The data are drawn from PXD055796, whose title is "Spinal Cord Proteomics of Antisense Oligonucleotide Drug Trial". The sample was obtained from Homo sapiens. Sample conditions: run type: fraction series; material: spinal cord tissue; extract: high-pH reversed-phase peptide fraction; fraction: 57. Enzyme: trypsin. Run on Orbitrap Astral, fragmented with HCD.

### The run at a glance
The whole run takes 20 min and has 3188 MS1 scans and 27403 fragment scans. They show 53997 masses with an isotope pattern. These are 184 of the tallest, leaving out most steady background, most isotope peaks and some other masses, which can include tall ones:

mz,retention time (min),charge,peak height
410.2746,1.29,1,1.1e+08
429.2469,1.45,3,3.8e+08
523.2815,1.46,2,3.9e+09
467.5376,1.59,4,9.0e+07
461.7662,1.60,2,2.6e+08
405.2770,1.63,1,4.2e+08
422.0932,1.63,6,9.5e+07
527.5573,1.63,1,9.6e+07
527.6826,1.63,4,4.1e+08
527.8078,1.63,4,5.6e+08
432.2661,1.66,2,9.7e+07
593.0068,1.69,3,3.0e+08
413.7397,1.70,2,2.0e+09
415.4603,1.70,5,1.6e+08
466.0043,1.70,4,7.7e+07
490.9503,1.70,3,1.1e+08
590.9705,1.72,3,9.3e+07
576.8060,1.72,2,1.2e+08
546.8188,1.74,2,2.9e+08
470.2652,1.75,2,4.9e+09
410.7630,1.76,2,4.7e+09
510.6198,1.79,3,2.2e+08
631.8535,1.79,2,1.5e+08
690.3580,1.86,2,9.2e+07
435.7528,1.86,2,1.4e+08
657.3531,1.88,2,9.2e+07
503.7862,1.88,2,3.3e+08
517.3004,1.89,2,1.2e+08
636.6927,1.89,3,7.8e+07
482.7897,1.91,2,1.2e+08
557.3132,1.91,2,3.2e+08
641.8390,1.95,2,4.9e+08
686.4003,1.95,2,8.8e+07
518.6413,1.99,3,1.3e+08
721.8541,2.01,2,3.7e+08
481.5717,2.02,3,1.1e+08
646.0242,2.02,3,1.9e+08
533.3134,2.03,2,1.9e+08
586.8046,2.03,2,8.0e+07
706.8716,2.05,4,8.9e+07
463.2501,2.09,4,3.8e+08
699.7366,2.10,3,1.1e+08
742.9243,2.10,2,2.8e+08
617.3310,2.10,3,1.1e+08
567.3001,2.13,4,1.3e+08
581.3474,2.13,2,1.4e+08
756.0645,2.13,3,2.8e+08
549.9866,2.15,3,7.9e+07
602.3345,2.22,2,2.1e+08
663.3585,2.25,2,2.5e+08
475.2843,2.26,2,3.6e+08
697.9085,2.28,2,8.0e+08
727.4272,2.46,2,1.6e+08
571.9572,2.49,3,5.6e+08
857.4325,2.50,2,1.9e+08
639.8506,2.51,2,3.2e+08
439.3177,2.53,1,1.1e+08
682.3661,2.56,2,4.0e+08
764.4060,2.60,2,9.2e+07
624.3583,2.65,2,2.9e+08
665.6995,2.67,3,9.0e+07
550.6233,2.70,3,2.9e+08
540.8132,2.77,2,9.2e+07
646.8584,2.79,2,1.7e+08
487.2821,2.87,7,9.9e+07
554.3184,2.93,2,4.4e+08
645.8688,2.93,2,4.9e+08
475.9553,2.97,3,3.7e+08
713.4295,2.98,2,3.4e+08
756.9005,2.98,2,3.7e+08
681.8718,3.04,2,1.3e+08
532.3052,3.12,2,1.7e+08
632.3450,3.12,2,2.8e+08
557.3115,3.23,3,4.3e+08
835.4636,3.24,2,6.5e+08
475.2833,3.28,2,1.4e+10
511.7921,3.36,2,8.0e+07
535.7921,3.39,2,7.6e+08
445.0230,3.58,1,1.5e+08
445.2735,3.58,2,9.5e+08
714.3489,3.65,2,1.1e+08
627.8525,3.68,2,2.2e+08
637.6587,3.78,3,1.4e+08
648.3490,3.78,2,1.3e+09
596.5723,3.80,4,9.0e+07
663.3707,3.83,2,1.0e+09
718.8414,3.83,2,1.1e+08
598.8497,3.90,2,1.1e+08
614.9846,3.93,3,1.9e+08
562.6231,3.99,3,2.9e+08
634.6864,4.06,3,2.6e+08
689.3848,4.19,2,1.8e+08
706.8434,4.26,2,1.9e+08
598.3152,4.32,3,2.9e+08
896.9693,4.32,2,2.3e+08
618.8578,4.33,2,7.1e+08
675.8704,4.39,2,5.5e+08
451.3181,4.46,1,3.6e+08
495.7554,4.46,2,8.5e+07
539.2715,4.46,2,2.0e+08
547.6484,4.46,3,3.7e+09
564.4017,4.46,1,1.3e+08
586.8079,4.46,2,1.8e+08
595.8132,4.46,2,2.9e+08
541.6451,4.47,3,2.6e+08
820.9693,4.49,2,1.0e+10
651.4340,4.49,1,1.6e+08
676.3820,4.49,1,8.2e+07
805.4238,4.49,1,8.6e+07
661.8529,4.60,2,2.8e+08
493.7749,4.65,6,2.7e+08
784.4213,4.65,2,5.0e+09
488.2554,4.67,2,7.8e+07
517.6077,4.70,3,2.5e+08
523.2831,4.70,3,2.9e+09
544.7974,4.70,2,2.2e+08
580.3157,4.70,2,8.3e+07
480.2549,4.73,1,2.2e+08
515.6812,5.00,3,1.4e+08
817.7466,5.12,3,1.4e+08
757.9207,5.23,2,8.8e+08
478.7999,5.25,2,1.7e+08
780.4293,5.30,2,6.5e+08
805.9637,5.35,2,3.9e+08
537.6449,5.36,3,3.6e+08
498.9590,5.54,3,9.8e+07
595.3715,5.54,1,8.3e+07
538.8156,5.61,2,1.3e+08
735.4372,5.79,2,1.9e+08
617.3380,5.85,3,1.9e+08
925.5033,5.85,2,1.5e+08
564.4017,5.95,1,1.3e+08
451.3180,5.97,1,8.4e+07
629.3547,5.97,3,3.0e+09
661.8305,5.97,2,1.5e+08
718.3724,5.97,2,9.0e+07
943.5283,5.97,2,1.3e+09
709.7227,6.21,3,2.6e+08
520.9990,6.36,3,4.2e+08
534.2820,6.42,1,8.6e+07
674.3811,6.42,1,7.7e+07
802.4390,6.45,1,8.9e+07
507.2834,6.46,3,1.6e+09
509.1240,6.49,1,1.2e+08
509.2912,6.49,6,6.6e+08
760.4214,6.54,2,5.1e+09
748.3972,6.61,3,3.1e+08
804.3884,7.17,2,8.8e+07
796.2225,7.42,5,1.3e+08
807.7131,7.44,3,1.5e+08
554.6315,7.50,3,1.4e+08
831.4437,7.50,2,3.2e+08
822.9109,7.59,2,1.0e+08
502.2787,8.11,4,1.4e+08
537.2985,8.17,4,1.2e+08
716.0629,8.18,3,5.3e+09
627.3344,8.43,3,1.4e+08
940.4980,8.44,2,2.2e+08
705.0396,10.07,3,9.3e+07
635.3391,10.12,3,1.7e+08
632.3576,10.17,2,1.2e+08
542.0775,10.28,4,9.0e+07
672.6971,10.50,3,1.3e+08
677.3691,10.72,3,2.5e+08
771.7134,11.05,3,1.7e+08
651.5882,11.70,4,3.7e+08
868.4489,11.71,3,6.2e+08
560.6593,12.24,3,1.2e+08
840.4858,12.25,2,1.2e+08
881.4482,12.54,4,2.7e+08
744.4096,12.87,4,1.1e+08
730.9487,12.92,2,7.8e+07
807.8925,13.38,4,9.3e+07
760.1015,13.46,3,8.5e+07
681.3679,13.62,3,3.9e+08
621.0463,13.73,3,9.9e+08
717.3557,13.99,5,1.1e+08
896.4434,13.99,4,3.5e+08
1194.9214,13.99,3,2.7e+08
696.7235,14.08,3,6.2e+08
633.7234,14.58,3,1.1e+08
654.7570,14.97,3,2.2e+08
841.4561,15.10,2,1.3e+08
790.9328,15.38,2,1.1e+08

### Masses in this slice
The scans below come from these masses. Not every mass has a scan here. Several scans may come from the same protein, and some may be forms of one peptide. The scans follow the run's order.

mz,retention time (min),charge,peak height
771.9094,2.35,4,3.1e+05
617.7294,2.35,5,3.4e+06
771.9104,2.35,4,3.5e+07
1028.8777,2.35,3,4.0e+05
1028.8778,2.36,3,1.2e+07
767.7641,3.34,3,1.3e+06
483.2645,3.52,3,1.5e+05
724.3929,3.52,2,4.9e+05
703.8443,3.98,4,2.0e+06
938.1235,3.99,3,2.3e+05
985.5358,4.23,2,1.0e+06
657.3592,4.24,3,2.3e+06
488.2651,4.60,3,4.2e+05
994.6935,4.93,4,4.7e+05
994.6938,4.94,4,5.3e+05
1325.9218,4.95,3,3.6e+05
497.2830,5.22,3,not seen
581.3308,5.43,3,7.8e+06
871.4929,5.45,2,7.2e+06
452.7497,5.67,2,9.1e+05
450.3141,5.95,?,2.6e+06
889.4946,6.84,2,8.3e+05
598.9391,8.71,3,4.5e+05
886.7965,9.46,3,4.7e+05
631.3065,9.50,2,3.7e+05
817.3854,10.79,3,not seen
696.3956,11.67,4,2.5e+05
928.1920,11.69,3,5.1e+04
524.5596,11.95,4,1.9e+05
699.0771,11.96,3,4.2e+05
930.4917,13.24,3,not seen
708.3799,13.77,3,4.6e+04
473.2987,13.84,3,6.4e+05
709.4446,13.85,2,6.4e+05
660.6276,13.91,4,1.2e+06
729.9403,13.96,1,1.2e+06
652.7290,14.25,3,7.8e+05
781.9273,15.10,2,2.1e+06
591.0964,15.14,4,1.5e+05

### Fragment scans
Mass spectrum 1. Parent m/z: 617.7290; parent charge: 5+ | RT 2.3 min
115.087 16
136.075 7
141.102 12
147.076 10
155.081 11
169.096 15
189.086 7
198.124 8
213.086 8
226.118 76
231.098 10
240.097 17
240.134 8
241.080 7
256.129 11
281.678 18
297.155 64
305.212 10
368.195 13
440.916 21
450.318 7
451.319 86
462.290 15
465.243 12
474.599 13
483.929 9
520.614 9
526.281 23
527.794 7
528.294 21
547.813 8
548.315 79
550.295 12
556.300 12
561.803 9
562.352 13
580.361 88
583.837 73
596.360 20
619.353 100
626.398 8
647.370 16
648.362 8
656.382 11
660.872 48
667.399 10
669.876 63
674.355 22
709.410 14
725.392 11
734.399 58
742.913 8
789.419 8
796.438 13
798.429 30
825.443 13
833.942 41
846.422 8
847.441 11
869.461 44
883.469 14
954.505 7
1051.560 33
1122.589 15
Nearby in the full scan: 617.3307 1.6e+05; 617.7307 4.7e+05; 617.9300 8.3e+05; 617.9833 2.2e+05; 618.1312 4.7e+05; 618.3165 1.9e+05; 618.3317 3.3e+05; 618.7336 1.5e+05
Peaks accounted for: y1 = 451.319 | y2 = 580.361 | y3 = 709.410 | y4 = 796.438 | y5 = 883.469 | y6 = 954.505 | y7 = 1051.560 | y7^2 = 526.281 | y8 = 1122.589 | y8^2 = 561.803 | y10^2 = 674.355 | b3^2 = 462.290 | b5^2 = 548.315 | b6^2 = 583.837 | b7^2 = 619.353 | b8^2 = 669.876 | b9^2 = 734.399 | b10^2 = 798.429 | b11^2 = 833.942 | b12^2 = 869.461 | y2-H2O = 562.352 | y2-H2O^2 = 281.678 | b8-H2O^2 = 660.872 | b9-H2O^2 = 725.392 | b10-H2O^2 = 789.419 | b11-NH3^2 = 825.443 | internal AP-CO = 141.102 | internal AP = 169.096 | internal PQ-CO = 198.124 | internal TE-H2O = 213.086 | internal PQ = 226.118 | internal TE = 231.098 | internal AAP = 240.134 | internal PAS = 256.129 | internal APQ = 297.155 | internal QAAP = 368.195 | internal PQAPA = 465.243 | whole tag = 305.212
Peptide matches:
1. [TMTpro]-K[TMTpro]GEGDAATEQAAPQAPASSEEK[TMTpro] [99%]
From: Neuromodulin (GAP43, P17677)

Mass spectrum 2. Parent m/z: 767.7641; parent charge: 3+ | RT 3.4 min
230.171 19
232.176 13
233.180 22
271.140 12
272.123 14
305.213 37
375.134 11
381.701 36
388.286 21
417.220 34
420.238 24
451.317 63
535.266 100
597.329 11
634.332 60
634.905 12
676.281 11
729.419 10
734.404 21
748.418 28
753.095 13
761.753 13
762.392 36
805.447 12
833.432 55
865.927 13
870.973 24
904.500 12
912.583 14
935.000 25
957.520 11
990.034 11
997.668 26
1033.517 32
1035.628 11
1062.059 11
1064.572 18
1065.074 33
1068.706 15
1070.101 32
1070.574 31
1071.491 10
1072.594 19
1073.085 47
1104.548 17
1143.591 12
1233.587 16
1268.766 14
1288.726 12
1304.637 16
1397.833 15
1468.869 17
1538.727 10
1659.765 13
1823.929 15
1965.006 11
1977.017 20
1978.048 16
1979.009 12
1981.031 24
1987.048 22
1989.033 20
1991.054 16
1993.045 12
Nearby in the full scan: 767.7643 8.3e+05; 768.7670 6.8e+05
Peaks accounted for: y1 = 451.317 | y3 = 997.668 | y4 = 1068.706 | y6 = 1268.766 | y6^2 = 634.905 | y7 = 1397.833 | y8 = 1468.869 | b1 = 420.238 | b2 = 535.266 | b3 = 634.332 | b4 = 762.392 | b5 = 833.432 | b7 = 1033.517 | b8 = 1104.548 | b9 = 1233.587 | b10 = 1304.637 | a4 = 734.404 | precursor-H2O^3 = 761.753 | internal QAA = 271.140 | internal AAE = 272.123 | whole tag = 305.213
Peptide matches:
1. [TMTpro]-DDVQAAEAEANK[TMTpro]K[TMTpro] [99%]
From: Neuromodulin (GAP43, P17677)

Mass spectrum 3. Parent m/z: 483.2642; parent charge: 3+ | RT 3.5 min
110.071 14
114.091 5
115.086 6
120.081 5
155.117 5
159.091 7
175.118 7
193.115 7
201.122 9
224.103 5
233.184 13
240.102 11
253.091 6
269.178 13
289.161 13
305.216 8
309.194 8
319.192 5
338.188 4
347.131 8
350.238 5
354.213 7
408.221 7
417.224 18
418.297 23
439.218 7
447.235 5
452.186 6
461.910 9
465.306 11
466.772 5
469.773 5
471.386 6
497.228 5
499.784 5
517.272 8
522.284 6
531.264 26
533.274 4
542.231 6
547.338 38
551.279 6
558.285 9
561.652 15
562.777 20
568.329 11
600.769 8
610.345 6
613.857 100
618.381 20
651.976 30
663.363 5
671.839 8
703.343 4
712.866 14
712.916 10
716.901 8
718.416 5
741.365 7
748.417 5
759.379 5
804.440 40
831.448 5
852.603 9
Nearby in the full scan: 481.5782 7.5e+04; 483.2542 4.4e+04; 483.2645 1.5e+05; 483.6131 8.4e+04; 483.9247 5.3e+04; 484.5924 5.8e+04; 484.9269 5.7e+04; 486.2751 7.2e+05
Peaks accounted for: y1 = 175.118 | y2 = 289.161 | y4 = 417.224 | y5 = 531.264 | y7 = 759.379 | b1 = 418.297 | b2 = 547.338 | b3 = 618.381 | b5 = 804.440 | y7-H2O = 741.365 | whole tag = 305.216
Peptide matches:
1. [TMTpro]-IEAADLNGANR [99%]
From: Low-density lipoprotein receptor-related protein 4 (LRP4, O75096)

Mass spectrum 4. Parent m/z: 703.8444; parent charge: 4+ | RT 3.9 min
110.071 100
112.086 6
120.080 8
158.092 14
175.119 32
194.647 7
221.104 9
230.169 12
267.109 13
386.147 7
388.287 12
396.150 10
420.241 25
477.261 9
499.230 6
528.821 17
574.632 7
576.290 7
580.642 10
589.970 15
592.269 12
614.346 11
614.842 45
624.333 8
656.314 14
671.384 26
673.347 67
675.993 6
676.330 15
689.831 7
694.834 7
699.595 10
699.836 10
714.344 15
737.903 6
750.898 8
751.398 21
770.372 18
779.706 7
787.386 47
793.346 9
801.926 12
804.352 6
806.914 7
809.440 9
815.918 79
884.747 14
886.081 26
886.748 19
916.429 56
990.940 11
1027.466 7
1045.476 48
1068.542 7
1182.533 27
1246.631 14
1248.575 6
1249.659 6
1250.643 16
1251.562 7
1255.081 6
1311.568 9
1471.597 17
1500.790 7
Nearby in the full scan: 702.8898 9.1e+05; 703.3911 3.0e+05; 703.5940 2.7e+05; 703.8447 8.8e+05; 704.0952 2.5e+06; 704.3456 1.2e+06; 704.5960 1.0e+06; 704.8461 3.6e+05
Peaks accounted for: y1 = 175.119 | y4 = 576.290 | y5 = 673.347 | y6 = 787.386 | y7 = 916.429 | y8 = 1045.476 | y9 = 1182.533 | y10 = 1311.568 | y11 = 1471.597 | b1 = 420.241 | b2 = 477.261 | b3 = 624.333 | b4^2 = 528.821 | b6^2 = 614.842 | b7^2 = 671.384 | b8^2 = 751.398 | b9^2 = 815.918 | b10^3 = 589.970 | b12^3 = 675.993 | y1-NH3 = 158.092 | y5-NH3 = 656.314 | y8-H2O = 1027.466 | b9-H2O^2 = 806.914 | precursor-NH3^4 = 699.595 | internal EH = 267.109 | internal PC[Carbamidomethyl]Q = 386.147 | internal EHE = 396.150 | internal PC[Carbamidomethyl]QL = 499.230 | imm. H = 110.071 | imm. R-NH3 = 112.086 | imm. F = 120.080
Peptide matches:
1. [TMTpro]-DGFK[TMTpro]GDLC[Carbamidomethyl]EHEENPC[Carbamidomethyl]QLR [99%]
From: Basement membrane-specific heparan sulfate proteoglycan core protein (HSPG2, P98160)

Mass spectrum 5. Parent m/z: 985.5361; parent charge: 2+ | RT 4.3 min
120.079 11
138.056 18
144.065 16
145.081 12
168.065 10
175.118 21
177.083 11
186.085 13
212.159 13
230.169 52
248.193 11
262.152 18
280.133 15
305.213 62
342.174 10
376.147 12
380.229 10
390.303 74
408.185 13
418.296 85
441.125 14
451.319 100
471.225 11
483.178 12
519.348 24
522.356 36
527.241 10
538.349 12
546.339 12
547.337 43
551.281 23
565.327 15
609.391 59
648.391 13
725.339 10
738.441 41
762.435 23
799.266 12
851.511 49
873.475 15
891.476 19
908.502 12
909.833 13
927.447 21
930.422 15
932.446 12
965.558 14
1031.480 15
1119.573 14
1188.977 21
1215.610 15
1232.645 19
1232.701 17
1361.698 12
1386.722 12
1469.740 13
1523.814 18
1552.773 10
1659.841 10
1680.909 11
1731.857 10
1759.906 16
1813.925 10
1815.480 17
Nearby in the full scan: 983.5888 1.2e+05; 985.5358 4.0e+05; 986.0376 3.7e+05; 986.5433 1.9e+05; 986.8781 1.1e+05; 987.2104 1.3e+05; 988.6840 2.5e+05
Peaks accounted for: y1 = 451.319 | y2 = 522.356 | y3 = 609.391 | y4 = 738.441 | y5 = 851.511 | y6 = 965.558 | y11 = 1552.773 | b1 = 418.296 | b2 = 547.337 | b3 = 648.391 | b4 = 762.435 | b5 = 891.476 | b7 = 1119.573 | b8 = 1232.645 | b9 = 1361.698 | b5-H2O = 873.475 | b8-NH3 = 1215.610 | a1 = 390.303 | a2 = 519.348 | whole tag = 305.213
Peptide matches:
1. [TMTpro]-IETNENNLESAK[TMTpro] [99%]
From: Cytoskeleton-associated protein 4 (CKAP4, Q07065)

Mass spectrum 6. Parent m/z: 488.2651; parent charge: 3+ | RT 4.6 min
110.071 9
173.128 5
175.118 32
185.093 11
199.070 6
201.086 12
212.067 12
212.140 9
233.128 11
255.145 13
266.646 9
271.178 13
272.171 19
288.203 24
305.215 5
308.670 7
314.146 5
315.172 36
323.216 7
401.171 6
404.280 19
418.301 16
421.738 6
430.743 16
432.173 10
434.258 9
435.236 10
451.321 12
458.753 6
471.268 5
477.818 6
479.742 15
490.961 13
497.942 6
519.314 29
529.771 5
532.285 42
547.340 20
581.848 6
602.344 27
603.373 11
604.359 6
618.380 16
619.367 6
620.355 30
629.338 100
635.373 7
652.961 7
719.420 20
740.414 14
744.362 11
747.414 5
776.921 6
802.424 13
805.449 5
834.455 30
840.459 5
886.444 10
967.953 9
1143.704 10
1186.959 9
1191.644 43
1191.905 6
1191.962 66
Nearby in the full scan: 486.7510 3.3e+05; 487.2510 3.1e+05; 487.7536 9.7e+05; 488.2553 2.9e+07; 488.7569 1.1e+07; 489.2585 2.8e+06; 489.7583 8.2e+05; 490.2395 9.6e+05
Peaks accounted for: y1 = 175.118 | y2 = 272.171 | y3 = 435.236 | y4 = 532.285 | y4^2 = 266.646 | y5 = 629.338 | y5^2 = 315.172 | y6 = 744.362 | b1 = 404.280 | b2 = 519.314 | b3 = 620.355 | b4 = 719.420 | b5 = 834.455 | y2-NH3 = 255.145 | b3-H2O = 602.344 | whole tag = 305.215
Peptide matches:
1. [TMTpro]-VDTVDPPYPR [99%]
From: Vitronectin (VTN, P04004)

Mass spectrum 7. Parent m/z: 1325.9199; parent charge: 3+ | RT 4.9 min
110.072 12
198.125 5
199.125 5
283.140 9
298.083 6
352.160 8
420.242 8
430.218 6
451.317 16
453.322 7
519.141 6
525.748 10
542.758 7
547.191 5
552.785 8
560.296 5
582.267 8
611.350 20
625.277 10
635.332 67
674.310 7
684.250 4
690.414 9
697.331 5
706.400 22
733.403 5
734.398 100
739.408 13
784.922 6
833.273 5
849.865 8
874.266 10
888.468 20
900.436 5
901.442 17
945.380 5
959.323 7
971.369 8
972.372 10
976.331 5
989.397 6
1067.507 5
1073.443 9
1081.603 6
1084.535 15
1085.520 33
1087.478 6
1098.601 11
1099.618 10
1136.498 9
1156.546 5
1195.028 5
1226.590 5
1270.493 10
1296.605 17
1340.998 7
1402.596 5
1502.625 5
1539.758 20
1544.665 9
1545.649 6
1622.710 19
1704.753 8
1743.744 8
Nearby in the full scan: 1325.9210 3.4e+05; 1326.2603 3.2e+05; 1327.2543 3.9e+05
Peaks accounted for: y1 = 451.317 | y2 = 611.350 | y3 = 739.408 | y6 = 1084.535 | y6^2 = 542.758 | y8 = 1226.590 | y18^2 = 1136.498 | y25^2 = 1544.665 | b1 = 420.242 | b3 = 635.332 | b4 = 734.398 | b6 = 888.468 | b8 = 1098.601 | b13 = 1704.753 | y6-NH3 = 1067.507 | y12-H2O^2 = 849.865 | b8-NH3 = 1081.603 | a4 = 706.400 | internal PQG = 283.140 | internal PGPIGC[Carbamidomethyl] = 582.267
Peptide matches:
1. [TMTpro]-DSQVPGPIGC[Carbamidomethyl]NC[Carbamidomethyl]DPQGSVSSQC[Carbamidomethyl]DAAGQC[Carbamidomethyl]QC[Carbamidomethyl]K[TMTpro] [90%]
From: Basement membrane-specific heparan sulfate proteoglycan core protein (HSPG2, P98160)

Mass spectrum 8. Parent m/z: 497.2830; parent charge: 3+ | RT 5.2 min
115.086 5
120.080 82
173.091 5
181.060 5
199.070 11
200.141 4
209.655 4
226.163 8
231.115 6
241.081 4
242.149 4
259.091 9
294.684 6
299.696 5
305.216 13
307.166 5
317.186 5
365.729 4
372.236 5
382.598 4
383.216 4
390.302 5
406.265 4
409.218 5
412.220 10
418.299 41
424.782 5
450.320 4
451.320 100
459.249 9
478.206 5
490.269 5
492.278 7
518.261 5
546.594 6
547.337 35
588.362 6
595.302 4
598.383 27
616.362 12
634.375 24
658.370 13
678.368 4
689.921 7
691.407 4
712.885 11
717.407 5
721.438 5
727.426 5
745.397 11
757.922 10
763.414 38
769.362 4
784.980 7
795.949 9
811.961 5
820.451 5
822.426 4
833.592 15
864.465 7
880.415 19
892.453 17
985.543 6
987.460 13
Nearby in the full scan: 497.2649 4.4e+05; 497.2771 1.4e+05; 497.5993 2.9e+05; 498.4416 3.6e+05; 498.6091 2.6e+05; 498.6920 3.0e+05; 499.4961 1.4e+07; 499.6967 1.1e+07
Peaks accounted for: y1 = 451.320 | y1^2 = 226.163 | y2 = 598.383 | y2^2 = 299.696 | y3 = 727.426 | b1 = 418.299 | b2 = 547.337 | b3 = 634.375 | b4 = 763.414 | b5 = 892.453 | b3-H2O = 616.362 | b4-H2O = 745.397 | a1 = 390.302 | a5 = 864.465 | internal EE-H2O = 241.081 | internal EE = 259.091 | imm. F = 120.080
Peptide matches:
1. [TMTpro]-IESEEFK[TMTpro] [95%]
From: BolA-like protein 3 (BOLA3, Q53S33)

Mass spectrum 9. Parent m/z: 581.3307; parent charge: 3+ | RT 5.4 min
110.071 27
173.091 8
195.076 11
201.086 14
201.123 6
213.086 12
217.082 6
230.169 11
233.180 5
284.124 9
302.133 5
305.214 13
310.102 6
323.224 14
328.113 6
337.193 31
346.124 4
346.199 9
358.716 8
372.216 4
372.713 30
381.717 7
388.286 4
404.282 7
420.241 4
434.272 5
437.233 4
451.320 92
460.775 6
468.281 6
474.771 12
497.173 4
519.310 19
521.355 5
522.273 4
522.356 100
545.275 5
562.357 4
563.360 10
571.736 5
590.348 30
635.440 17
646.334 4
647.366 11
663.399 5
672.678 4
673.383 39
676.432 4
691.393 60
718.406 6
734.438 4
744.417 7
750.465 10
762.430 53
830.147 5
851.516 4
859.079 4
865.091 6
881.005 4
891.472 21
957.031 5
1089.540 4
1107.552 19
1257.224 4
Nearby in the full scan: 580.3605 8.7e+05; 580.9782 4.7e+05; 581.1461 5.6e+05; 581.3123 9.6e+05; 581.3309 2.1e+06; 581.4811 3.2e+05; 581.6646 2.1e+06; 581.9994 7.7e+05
Peaks accounted for: y1 = 451.320 | y2 = 522.356 | y3 = 635.440 | y4 = 750.465 | y5 = 851.516 | b1 = 404.282 | b2 = 519.310 | b3 = 590.348 | b4 = 691.393 | b5 = 762.430 | b6 = 891.472 | b8 = 1107.552 | b4-H2O = 673.383 | b5-H2O = 744.417 | b8-H2O = 1089.540 | a3 = 562.357 | a4 = 663.399 | a5 = 734.438 | internal AT = 173.091 | internal AE = 201.086 | internal TD = 217.082 | internal TAE-H2O = 284.124 | internal TAE = 302.133 | internal ETD-H2O = 328.113 | internal ETD = 346.124 | whole tag = 305.214
Peptide matches:
1. [TMTpro]-VDATAETDLAK[TMTpro] [99%]
From: Protein disulfide-isomerase A4 (PDIA4, P13667)

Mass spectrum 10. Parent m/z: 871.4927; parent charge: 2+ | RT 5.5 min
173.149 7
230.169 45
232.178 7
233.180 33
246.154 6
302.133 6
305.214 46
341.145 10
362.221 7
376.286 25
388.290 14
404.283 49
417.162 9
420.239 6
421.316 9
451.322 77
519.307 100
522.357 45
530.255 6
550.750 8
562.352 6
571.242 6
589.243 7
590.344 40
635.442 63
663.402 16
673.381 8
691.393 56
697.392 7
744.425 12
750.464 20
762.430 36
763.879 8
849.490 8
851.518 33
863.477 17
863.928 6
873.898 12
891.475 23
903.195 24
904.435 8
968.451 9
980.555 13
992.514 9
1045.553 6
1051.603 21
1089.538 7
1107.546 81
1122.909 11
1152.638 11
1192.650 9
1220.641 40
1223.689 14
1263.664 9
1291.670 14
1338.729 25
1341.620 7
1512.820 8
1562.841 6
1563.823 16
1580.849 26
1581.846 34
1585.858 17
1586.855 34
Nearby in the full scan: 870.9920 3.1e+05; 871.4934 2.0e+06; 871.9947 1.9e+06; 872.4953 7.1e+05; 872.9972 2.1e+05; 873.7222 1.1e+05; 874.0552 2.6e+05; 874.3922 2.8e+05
The same neutral mass as scan 9, in a different charge state and at about the same time. Shared peaks include scan 9's b5, b6, b8, y1, y2, y3, y4 and y5.
Peaks accounted for: y1 = 451.322 | y2 = 522.357 | y3 = 635.442 | y4 = 750.464 | y5 = 851.518 | y6 = 980.555 | y7 = 1051.603 | y8 = 1152.638 | y9 = 1223.689 | y10 = 1338.729 | b1 = 404.283 | b2 = 519.307 | b3 = 590.344 | b4 = 691.393 | b5 = 762.430 | b6 = 891.475 | b7 = 992.514 | b8 = 1107.546 | b9 = 1220.641 | b10 = 1291.670 | b4-H2O = 673.381 | b5-H2O = 744.425 | b8-H2O = 1089.538 | a1 = 376.286 | a3 = 562.352 | a4 = 663.402 | a6 = 863.477 | internal TAE = 302.133 | internal AETD = 417.162 | whole tag = 305.214
Peptide matches:
1. [TMTpro]-VDATAETDLAK[TMTpro] [99%]
From: Protein disulfide-isomerase A4 (PDIA4, P13667)

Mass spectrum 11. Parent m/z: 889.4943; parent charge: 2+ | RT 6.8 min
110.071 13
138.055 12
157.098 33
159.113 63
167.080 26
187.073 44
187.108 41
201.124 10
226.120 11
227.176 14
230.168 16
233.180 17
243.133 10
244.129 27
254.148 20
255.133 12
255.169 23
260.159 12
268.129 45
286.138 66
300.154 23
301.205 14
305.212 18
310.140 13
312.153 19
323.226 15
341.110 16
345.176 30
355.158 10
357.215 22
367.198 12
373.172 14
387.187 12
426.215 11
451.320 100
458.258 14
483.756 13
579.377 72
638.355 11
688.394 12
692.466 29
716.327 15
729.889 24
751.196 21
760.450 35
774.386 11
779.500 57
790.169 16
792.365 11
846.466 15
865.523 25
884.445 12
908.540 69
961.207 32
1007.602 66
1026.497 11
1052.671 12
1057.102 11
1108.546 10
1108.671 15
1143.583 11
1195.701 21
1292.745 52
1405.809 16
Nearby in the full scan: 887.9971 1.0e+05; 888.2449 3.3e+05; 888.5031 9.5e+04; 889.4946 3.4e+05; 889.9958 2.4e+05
Peaks accounted for: y1 = 451.320 | y2 = 579.377 | y3 = 692.466 | y4 = 779.500 | y5 = 908.540 | y6 = 1007.602 | y7 = 1108.671 | y8 = 1195.701 | y9 = 1292.745 | y10 = 1405.809 | b2 = 187.108 | b3 = 244.129 | b4 = 373.172 | y9-NH3^2 = 638.355 | b3-H2O = 226.120 | b4-H2O = 355.158 | a2 = 159.113 | a4 = 345.176 | internal VG = 157.098 | internal GE = 187.073 | internal TV = 201.124 | internal EL = 243.133 | internal VGE-H2O = 268.129 | internal VGE = 286.138 | internal GEL = 300.154 | whole tag = 305.212
Peptide matches:
1. SVGELPSTVESLQK[TMTpro] [99%]
From: Cytoskeleton-associated protein 4 (CKAP4, Q07065)

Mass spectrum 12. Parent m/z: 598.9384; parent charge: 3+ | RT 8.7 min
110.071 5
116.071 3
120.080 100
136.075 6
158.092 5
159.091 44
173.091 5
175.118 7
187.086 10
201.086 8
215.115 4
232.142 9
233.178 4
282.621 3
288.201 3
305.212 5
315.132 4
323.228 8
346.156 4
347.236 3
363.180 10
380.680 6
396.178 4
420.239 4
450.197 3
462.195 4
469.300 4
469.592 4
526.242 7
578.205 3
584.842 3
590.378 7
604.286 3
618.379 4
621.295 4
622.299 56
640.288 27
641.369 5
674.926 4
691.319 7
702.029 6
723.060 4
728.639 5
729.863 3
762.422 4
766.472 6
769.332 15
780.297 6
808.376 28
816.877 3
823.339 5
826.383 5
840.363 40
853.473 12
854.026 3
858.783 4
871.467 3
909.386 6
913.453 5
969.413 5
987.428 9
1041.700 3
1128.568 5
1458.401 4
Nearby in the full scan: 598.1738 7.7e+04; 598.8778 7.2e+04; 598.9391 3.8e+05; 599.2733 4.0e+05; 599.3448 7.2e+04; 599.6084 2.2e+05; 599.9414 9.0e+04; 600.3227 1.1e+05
Peaks accounted for: none made
Peptide matches: no reliable match

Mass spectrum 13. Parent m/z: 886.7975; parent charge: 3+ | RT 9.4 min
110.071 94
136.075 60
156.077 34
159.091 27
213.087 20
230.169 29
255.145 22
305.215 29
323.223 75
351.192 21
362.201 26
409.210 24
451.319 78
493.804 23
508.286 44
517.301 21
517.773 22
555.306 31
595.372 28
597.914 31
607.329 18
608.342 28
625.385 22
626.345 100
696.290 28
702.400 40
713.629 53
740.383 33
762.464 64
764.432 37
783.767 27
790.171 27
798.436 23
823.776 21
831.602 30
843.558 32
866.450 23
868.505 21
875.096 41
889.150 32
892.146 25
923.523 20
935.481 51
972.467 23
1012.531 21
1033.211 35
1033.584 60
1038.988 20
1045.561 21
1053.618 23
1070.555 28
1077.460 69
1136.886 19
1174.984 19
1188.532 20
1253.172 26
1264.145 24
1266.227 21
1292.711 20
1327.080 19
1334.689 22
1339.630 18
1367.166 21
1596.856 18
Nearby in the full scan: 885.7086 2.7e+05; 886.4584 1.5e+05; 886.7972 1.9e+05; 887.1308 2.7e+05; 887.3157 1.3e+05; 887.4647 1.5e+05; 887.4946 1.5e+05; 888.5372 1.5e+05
Peaks accounted for: y1 = 451.319 | y4 = 762.464 | y7 = 1033.584 | y7^2 = 517.301 | b2 = 555.306 | b3 = 626.345 | b6 = 935.481 | y7-H2O^2 = 508.286 | b3-H2O = 608.342 | internal PPDV = 409.210 | imm. Y = 136.075 | whole tag = 305.215
Peptide matches:
1. [TMTpro]-YSAPPDVYLDEAPSSPDVK[TMTpro] [90%]
From: Serine/threonine-protein kinase WNK2 (WNK2, Q9Y3S1)

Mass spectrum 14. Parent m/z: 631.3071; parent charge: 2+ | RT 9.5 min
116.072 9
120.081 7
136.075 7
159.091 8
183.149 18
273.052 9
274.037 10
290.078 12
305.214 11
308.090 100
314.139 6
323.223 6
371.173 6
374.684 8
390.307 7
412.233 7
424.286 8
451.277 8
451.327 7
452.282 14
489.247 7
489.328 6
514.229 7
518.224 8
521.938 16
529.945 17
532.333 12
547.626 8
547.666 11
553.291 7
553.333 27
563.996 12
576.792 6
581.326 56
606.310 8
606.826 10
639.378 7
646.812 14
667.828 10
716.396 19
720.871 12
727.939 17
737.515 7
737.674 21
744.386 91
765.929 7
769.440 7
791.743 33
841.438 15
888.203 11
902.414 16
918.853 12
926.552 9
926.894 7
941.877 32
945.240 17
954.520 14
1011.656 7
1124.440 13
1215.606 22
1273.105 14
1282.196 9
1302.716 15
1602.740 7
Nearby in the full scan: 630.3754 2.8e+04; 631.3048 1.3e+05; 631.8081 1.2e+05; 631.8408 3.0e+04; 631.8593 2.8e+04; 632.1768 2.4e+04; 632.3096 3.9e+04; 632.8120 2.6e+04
Peaks accounted for: y2 = 308.090 | y4 = 518.224 | b1 = 452.282 | b2 = 581.326 | b3 = 744.386 | b4 = 841.438 | b5 = 954.520 | y2-H2O = 290.078 | a1 = 424.286 | a2 = 553.333 | a3 = 716.396 | internal PIC[Carbamidomethyl] = 371.173 | imm. F = 120.081 | imm. Y = 136.075 | whole tag = 305.214
Peptide matches:
1. [TMTpro]-FEYPIC[Carbamidomethyl]E [95%]
From: Complement factor H-related protein 5 (CFHR5, Q9BXR6)

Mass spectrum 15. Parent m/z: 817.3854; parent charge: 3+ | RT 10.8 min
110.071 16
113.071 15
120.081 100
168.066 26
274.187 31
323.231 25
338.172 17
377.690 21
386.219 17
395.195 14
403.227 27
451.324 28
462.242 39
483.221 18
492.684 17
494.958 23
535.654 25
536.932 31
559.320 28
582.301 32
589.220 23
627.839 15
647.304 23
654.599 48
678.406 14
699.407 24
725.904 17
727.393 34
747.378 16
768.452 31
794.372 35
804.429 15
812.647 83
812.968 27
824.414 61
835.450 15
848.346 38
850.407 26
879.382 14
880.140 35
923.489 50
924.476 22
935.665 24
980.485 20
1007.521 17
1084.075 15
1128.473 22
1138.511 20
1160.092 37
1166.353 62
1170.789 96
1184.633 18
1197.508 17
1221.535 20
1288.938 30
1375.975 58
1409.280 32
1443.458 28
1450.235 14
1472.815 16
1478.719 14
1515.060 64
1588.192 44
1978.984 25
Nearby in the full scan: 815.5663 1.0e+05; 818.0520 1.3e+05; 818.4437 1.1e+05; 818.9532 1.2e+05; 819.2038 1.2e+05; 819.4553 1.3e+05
Peaks accounted for: y2 = 274.187 | y3 = 403.227 | y9^2 = 483.221 | b5 = 824.414 | b6 = 923.489 | imm. F = 120.081
Peptide matches:
1. [TMTpro]-FEDGAVFLAAC[Carbamidomethyl]SSGDTDEVR [90%]
From: Protein phosphatase 1 regulatory subunit 12B (PPP1R12B, O60237)

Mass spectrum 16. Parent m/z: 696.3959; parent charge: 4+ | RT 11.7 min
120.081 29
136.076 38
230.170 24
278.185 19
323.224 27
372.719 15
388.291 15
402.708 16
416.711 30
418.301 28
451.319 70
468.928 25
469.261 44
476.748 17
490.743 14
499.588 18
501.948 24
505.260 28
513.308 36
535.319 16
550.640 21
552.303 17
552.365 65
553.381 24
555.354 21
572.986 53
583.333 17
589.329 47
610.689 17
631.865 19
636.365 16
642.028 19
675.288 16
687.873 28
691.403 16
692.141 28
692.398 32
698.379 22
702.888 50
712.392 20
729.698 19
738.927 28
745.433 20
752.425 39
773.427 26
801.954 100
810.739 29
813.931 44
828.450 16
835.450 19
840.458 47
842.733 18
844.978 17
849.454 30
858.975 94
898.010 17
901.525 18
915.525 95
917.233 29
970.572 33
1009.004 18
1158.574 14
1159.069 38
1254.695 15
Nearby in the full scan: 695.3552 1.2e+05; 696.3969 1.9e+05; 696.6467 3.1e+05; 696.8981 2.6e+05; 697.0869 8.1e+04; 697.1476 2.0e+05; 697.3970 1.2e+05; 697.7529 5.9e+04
Peaks accounted for: y1 = 451.319 | y2 = 552.365 | y3 = 712.392 | y5 = 840.458 | b1 = 418.301 | b3 = 636.365 | b4 = 773.427 | b8^2 = 589.329 | b10^2 = 702.888 | b10^3 = 468.928 | b11^2 = 752.425 | b11^3 = 501.948 | b12^2 = 801.954 | b13^2 = 858.975 | b13^3 = 572.986 | b14^2 = 915.525 | b14^3 = 610.689 | y9-NH3^2 = 631.865 | a4 = 745.433 | precursor-NH3^4 = 692.141
Peptide matches:
1. [TMTpro]-IMSHLGPHLNVVNLLGAC[Carbamidomethyl]TK[TMTpro] [99%]
From: Platelet-derived growth factor receptor beta (PDGFRB, P09619)

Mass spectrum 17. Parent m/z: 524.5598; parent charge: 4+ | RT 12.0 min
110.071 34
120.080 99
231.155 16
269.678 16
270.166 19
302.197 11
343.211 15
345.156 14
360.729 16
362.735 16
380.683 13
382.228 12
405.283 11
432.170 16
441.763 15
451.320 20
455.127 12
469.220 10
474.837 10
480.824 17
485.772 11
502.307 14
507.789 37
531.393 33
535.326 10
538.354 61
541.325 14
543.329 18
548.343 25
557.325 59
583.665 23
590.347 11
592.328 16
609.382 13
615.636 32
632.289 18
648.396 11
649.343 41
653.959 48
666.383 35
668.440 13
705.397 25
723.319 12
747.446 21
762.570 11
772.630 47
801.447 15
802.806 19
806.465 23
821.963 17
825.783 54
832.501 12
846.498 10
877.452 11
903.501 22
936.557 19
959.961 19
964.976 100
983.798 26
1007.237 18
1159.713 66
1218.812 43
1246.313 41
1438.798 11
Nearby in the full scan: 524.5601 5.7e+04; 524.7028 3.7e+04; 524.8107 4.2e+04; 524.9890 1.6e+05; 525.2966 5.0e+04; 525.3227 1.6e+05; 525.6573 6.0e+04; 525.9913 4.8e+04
Peaks accounted for: y1 = 451.320 | y2 = 538.354 | y2^2 = 269.678 | y3^2 = 343.211 | y7^2 = 541.325 | b3 = 668.440 | b6^2 = 507.789 | b7^2 = 557.325 | y10-H2O^2 = 705.397 | b5-H2O^2 = 441.763 | internal MNV = 345.156 | imm. H = 110.071 | imm. F = 120.080
Peptide matches:
1. [TMTpro]-LLHTMNVPSLFSK[TMTpro] [99%]
From: Biogenesis of lysosome-related organelles complex 1 subunit 4 (BLOC1S4, Q9NUP1)

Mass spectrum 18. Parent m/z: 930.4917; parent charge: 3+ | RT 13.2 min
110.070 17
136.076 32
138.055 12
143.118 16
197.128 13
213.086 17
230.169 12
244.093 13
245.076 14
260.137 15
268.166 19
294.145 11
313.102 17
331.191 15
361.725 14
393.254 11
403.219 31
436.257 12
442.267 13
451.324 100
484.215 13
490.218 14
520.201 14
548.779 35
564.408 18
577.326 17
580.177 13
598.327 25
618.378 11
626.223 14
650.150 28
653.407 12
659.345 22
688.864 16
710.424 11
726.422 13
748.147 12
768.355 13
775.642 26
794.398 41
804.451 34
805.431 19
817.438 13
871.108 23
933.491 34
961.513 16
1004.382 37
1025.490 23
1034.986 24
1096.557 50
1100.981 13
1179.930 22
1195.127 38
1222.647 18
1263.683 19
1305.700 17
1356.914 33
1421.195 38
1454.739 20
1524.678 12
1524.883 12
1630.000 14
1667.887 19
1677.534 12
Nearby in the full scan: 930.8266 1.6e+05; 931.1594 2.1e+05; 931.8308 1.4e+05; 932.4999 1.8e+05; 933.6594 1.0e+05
Peaks accounted for: y1 = 451.324 | y2 = 564.408 | y8 = 1222.647 | b3 = 577.326 | b5 = 805.431 | b6 = 933.491 | b7 = 1096.557 | b11 = 1454.739 | imm. Y = 136.076
Peptide matches:
1. [TMTpro]-SNAIDQYVTGTIGEDEDLIK[TMTpro] [90%]
From: Bifunctional purine biosynthesis protein ATIC (ATIC, P31939)

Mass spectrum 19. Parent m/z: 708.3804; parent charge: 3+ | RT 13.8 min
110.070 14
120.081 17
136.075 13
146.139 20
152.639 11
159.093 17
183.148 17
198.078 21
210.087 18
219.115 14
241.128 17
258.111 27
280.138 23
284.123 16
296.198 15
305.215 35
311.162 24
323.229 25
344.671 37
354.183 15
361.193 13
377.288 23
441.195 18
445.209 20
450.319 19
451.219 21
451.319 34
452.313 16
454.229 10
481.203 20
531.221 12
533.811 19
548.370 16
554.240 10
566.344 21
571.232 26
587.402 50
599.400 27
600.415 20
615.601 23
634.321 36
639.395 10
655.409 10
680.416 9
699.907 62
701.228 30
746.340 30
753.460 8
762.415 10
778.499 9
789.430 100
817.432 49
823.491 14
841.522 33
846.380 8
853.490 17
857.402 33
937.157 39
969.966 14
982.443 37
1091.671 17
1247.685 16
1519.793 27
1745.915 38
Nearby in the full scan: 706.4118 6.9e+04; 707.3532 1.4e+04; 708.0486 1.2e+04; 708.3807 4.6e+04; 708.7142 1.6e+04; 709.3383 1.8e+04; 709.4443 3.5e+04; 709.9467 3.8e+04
Peaks accounted for: none made
Peptide matches: unassigned

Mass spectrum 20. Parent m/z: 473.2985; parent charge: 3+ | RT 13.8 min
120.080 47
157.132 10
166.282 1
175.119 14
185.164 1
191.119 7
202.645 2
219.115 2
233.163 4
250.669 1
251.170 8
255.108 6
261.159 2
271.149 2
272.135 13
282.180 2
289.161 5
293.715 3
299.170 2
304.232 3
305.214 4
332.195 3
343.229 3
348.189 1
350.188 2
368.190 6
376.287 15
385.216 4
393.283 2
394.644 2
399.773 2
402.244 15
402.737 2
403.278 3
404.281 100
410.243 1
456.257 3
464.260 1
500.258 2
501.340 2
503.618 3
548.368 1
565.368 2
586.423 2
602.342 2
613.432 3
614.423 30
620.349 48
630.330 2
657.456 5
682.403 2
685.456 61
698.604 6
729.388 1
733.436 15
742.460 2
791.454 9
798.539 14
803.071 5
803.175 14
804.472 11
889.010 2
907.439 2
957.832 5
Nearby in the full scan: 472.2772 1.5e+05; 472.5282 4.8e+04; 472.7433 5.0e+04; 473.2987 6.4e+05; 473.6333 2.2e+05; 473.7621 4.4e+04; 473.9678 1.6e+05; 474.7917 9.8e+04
Peaks accounted for: y1 = 175.119 | y2 = 289.161 | y3 = 402.244 | y5 = 620.349 | y6 = 733.436 | y7 = 804.472 | y7^2 = 402.737 | b1 = 404.281 | b2 = 501.340 | b3 = 614.423 | b4 = 685.456 | b5 = 798.539 | y2-H2O = 271.149 | y2-NH3 = 272.135 | y3-NH3 = 385.216 | y4-NH3 = 456.257 | a1 = 376.287 | a3 = 586.423 | a4 = 657.456 | internal LF-CO = 233.163 | internal LF = 261.159 | internal PLA = 282.180 | internal ALN = 299.170 | internal ALF = 332.195 | imm. F = 120.080 | whole tag = 305.214
Peptide matches:
1. [TMTpro]-VPLALFALNR [99%]
From: Xaa-Pro dipeptidase (PEPD, P12955)

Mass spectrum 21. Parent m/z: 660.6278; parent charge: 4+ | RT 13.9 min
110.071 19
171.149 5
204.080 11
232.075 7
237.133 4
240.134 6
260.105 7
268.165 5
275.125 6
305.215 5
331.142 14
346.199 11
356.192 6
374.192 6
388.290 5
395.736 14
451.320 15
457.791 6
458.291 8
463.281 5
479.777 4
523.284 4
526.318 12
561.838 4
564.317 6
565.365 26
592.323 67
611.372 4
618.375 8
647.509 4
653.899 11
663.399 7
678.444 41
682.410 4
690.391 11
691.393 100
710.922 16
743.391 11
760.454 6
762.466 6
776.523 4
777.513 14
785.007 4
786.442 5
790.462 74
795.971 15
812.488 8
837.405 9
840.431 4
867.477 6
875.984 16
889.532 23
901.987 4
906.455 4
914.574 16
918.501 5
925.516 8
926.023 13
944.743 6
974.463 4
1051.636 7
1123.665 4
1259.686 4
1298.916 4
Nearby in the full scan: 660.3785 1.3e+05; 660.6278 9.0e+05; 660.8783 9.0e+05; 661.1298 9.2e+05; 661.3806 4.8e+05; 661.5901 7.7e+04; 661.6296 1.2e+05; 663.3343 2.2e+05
Peaks accounted for: y1 = 451.320 | y2 = 565.365 | y3 = 678.444 | y4 = 777.513 | y5 = 914.574 | y5^2 = 457.791 | y6 = 1051.636 | y6^2 = 526.318 | y7^2 = 561.838 | y8^2 = 618.375 | y9^2 = 653.899 | y10^2 = 710.922 | y11^2 = 760.454 | y12^2 = 795.971 | y13^2 = 875.984 | y14^2 = 925.516 | b2 = 463.281 | b3 = 592.323 | b4 = 691.393 | b5 = 790.462 | b6 = 889.532 | y13-NH3^2 = 867.477 | a4 = 663.399 | a5 = 762.466 | internal C[Carbamidomethyl]A-CO = 204.080 | internal C[Carbamidomethyl]A = 232.075 | internal HV = 237.133 | internal VC[Carbamidomethyl] = 260.105 | internal HH = 275.125 | internal VC[Carbamidomethyl]A = 331.142 | internal AVNA = 356.192 | internal HHV = 374.192 | imm. H = 110.071 | whole tag = 305.215 | y14^2 iso1 = 926.023
Peptide matches:
1. [TMTpro]-GTEVVVC[Carbamidomethyl]AVNALAHHVLNK[TMTpro] [99%]
From: Mitochondrial enolase superfamily member 1 (ENOSF1, Q7L5Y1)

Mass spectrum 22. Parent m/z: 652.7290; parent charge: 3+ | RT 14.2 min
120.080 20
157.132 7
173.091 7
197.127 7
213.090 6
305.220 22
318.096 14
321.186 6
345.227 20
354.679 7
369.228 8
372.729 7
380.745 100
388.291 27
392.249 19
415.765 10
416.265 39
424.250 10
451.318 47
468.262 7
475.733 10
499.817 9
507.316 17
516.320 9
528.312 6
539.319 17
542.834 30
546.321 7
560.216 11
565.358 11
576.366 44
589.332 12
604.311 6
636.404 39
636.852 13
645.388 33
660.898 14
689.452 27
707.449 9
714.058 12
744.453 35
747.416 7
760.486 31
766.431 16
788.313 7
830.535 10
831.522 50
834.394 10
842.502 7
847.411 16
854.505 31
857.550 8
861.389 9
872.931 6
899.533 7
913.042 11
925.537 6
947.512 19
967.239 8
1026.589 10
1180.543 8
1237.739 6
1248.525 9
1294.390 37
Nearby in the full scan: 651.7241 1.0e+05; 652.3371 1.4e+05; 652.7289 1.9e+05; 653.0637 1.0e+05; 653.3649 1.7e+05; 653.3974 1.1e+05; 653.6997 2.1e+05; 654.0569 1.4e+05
Peaks accounted for: y1 = 451.318 | y2 = 565.358 | y3 = 636.404 | y4 = 707.449 | y5 = 854.505 | y6 = 925.537 | y7 = 1026.589 | b3 = 576.366 | b4 = 689.452 | b5 = 760.486 | b6 = 831.522 | imm. F = 120.080
Peptide matches:
1. [TMTpro]-TGIIAAVTAFAANK[TMTpro] [99%]
From: Aldehyde oxidase (AOX1, Q06278)

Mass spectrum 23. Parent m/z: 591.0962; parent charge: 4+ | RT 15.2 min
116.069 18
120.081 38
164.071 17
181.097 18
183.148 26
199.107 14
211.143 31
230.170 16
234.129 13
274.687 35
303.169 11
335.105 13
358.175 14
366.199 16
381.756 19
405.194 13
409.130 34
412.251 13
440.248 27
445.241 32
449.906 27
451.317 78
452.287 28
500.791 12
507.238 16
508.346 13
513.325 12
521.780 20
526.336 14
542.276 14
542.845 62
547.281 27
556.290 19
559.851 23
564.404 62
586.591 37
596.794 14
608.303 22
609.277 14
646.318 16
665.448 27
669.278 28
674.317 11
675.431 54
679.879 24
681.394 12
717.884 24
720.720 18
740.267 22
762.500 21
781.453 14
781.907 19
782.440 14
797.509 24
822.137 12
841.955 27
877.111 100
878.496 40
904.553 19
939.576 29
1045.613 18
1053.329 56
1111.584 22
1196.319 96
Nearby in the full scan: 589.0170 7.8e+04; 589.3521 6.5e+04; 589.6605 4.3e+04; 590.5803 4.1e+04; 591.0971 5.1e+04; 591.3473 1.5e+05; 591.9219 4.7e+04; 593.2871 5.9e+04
Peaks accounted for: y1 = 451.317 | y2 = 564.404 | y3 = 665.448 | y4 = 762.500 | y4^2 = 381.756 | b1 = 452.287 | b3 = 681.394 | b4 = 782.440 | b7-H2O = 1111.584 | precursor-H2O^4 = 586.591 | internal SFLP = 445.241 | internal PYSFL = 608.303 | imm. F = 120.081
Peptide matches:
1. [TMTpro]-FTQTPYSFLPLPTIK[TMTpro] [99%]
From: Basement membrane-specific heparan sulfate proteoglycan core protein (HSPG2, P98160)

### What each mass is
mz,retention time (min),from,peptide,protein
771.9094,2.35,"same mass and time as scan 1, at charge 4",[TMTpro]-K[TMTpro]GEGDAATEQAAPQAPASSEEK[TMTpro],GAP43
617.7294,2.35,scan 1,[TMTpro]-K[TMTpro]GEGDAATEQAAPQAPASSEEK[TMTpro],GAP43
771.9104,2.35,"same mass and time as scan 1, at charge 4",[TMTpro]-K[TMTpro]GEGDAATEQAAPQAPASSEEK[TMTpro],GAP43
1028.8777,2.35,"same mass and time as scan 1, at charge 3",[TMTpro]-K[TMTpro]GEGDAATEQAAPQAPASSEEK[TMTpro],GAP43
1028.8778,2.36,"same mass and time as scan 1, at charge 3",[TMTpro]-K[TMTpro]GEGDAATEQAAPQAPASSEEK[TMTpro],GAP43
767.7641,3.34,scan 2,[TMTpro]-DDVQAAEAEANK[TMTpro]K[TMTpro],GAP43
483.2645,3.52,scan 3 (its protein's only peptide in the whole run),[TMTpro]-IEAADLNGANR,LRP4 (rests on one peptide)
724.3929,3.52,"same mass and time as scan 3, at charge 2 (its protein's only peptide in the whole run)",[TMTpro]-IEAADLNGANR,LRP4 (rests on one peptide)
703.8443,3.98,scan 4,[TMTpro]-DGFK[TMTpro]GDLC[Carbamidomethyl]EHEENPC[Carbamidomethyl]QLR,HSPG2
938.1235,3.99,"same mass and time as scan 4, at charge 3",[TMTpro]-DGFK[TMTpro]GDLC[Carbamidomethyl]EHEENPC[Carbamidomethyl]QLR,HSPG2
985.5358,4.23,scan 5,[TMTpro]-IETNENNLESAK[TMTpro],CKAP4
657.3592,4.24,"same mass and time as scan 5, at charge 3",[TMTpro]-IETNENNLESAK[TMTpro],CKAP4
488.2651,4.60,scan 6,[TMTpro]-VDTVDPPYPR,VTN
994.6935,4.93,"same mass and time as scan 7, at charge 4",[TMTpro]-DSQVPGPIGC[Carbamidomethyl]NC[Carbamidomethyl]DPQGSVSSQC[Carbamidomethyl]DAAGQC[Carbamidomethyl]QC[Carbamidomethyl]K[TMTpro],HSPG2
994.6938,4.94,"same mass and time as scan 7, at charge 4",[TMTpro]-DSQVPGPIGC[Carbamidomethyl]NC[Carbamidomethyl]DPQGSVSSQC[Carbamidomethyl]DAAGQC[Carbamidomethyl]QC[Carbamidomethyl]K[TMTpro],HSPG2
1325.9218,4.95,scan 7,[TMTpro]-DSQVPGPIGC[Carbamidomethyl]NC[Carbamidomethyl]DPQGSVSSQC[Carbamidomethyl]DAAGQC[Carbamidomethyl]QC[Carbamidomethyl]K[TMTpro],HSPG2
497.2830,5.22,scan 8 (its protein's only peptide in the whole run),[TMTpro]-IESEEFK[TMTpro],BOLA3 (rests on one peptide)
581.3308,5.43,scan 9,[TMTpro]-VDATAETDLAK[TMTpro],PDIA4
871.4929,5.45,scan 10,[TMTpro]-VDATAETDLAK[TMTpro],PDIA4
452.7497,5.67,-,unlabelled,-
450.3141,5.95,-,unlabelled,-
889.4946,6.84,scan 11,SVGELPSTVESLQK[TMTpro],CKAP4
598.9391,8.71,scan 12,unlabelled,-
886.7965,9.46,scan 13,[TMTpro]-YSAPPDVYLDEAPSSPDVK[TMTpro],WNK2
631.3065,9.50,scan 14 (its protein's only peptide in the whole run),[TMTpro]-FEYPIC[Carbamidomethyl]E,CFHR5 (rests on one peptide)
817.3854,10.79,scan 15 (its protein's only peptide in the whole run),[TMTpro]-FEDGAVFLAAC[Carbamidomethyl]SSGDTDEVR,PPP1R12B (rests on one peptide)
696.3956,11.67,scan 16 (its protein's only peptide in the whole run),[TMTpro]-IMSHLGPHLNVVNLLGAC[Carbamidomethyl]TK[TMTpro],PDGFRB (rests on one peptide)
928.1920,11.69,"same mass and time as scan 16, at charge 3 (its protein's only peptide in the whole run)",[TMTpro]-IMSHLGPHLNVVNLLGAC[Carbamidomethyl]TK[TMTpro],PDGFRB (rests on one peptide)
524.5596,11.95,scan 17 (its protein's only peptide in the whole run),[TMTpro]-LLHTMNVPSLFSK[TMTpro],BLOC1S4 (rests on one peptide)
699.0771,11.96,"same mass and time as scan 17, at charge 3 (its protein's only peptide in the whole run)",[TMTpro]-LLHTMNVPSLFSK[TMTpro],BLOC1S4 (rests on one peptide)
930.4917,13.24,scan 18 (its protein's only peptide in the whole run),[TMTpro]-SNAIDQYVTGTIGEDEDLIK[TMTpro],ATIC (rests on one peptide)
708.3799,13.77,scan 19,unlabelled,-
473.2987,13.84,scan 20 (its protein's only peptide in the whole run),[TMTpro]-VPLALFALNR,PEPD (rests on one peptide)
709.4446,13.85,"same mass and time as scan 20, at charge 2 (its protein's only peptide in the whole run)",[TMTpro]-VPLALFALNR,PEPD (rests on one peptide)
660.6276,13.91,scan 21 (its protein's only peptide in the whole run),[TMTpro]-GTEVVVC[Carbamidomethyl]AVNALAHHVLNK[TMTpro],ENOSF1 (rests on one peptide)
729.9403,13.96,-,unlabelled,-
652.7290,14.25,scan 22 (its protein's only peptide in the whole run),[TMTpro]-TGIIAAVTAFAANK[TMTpro],AOX1 (rests on one peptide)
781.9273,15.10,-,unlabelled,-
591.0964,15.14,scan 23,[TMTpro]-FTQTPYSFLPLPTIK[TMTpro],HSPG2

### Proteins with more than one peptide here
- Scans 1 and 2: 2 peptides of Neuromodulin (GAP43, P17677). These scans cover residues 57-69 and 113-134 of its 238 residues.
- Scans 4, 7 and 23: 3 peptides of Basement membrane-specific heparan sulfate proteoglycan core protein (HSPG2, P98160). These scans cover residues 1266-1296, 3666-3680 and 4133-4150 of its 4391 residues.
- Scans 5 and 11: 2 peptides of Cytoskeleton-associated protein 4 (CKAP4, Q07065). These scans cover residues 492-505 and 567-578 of its 602 residues.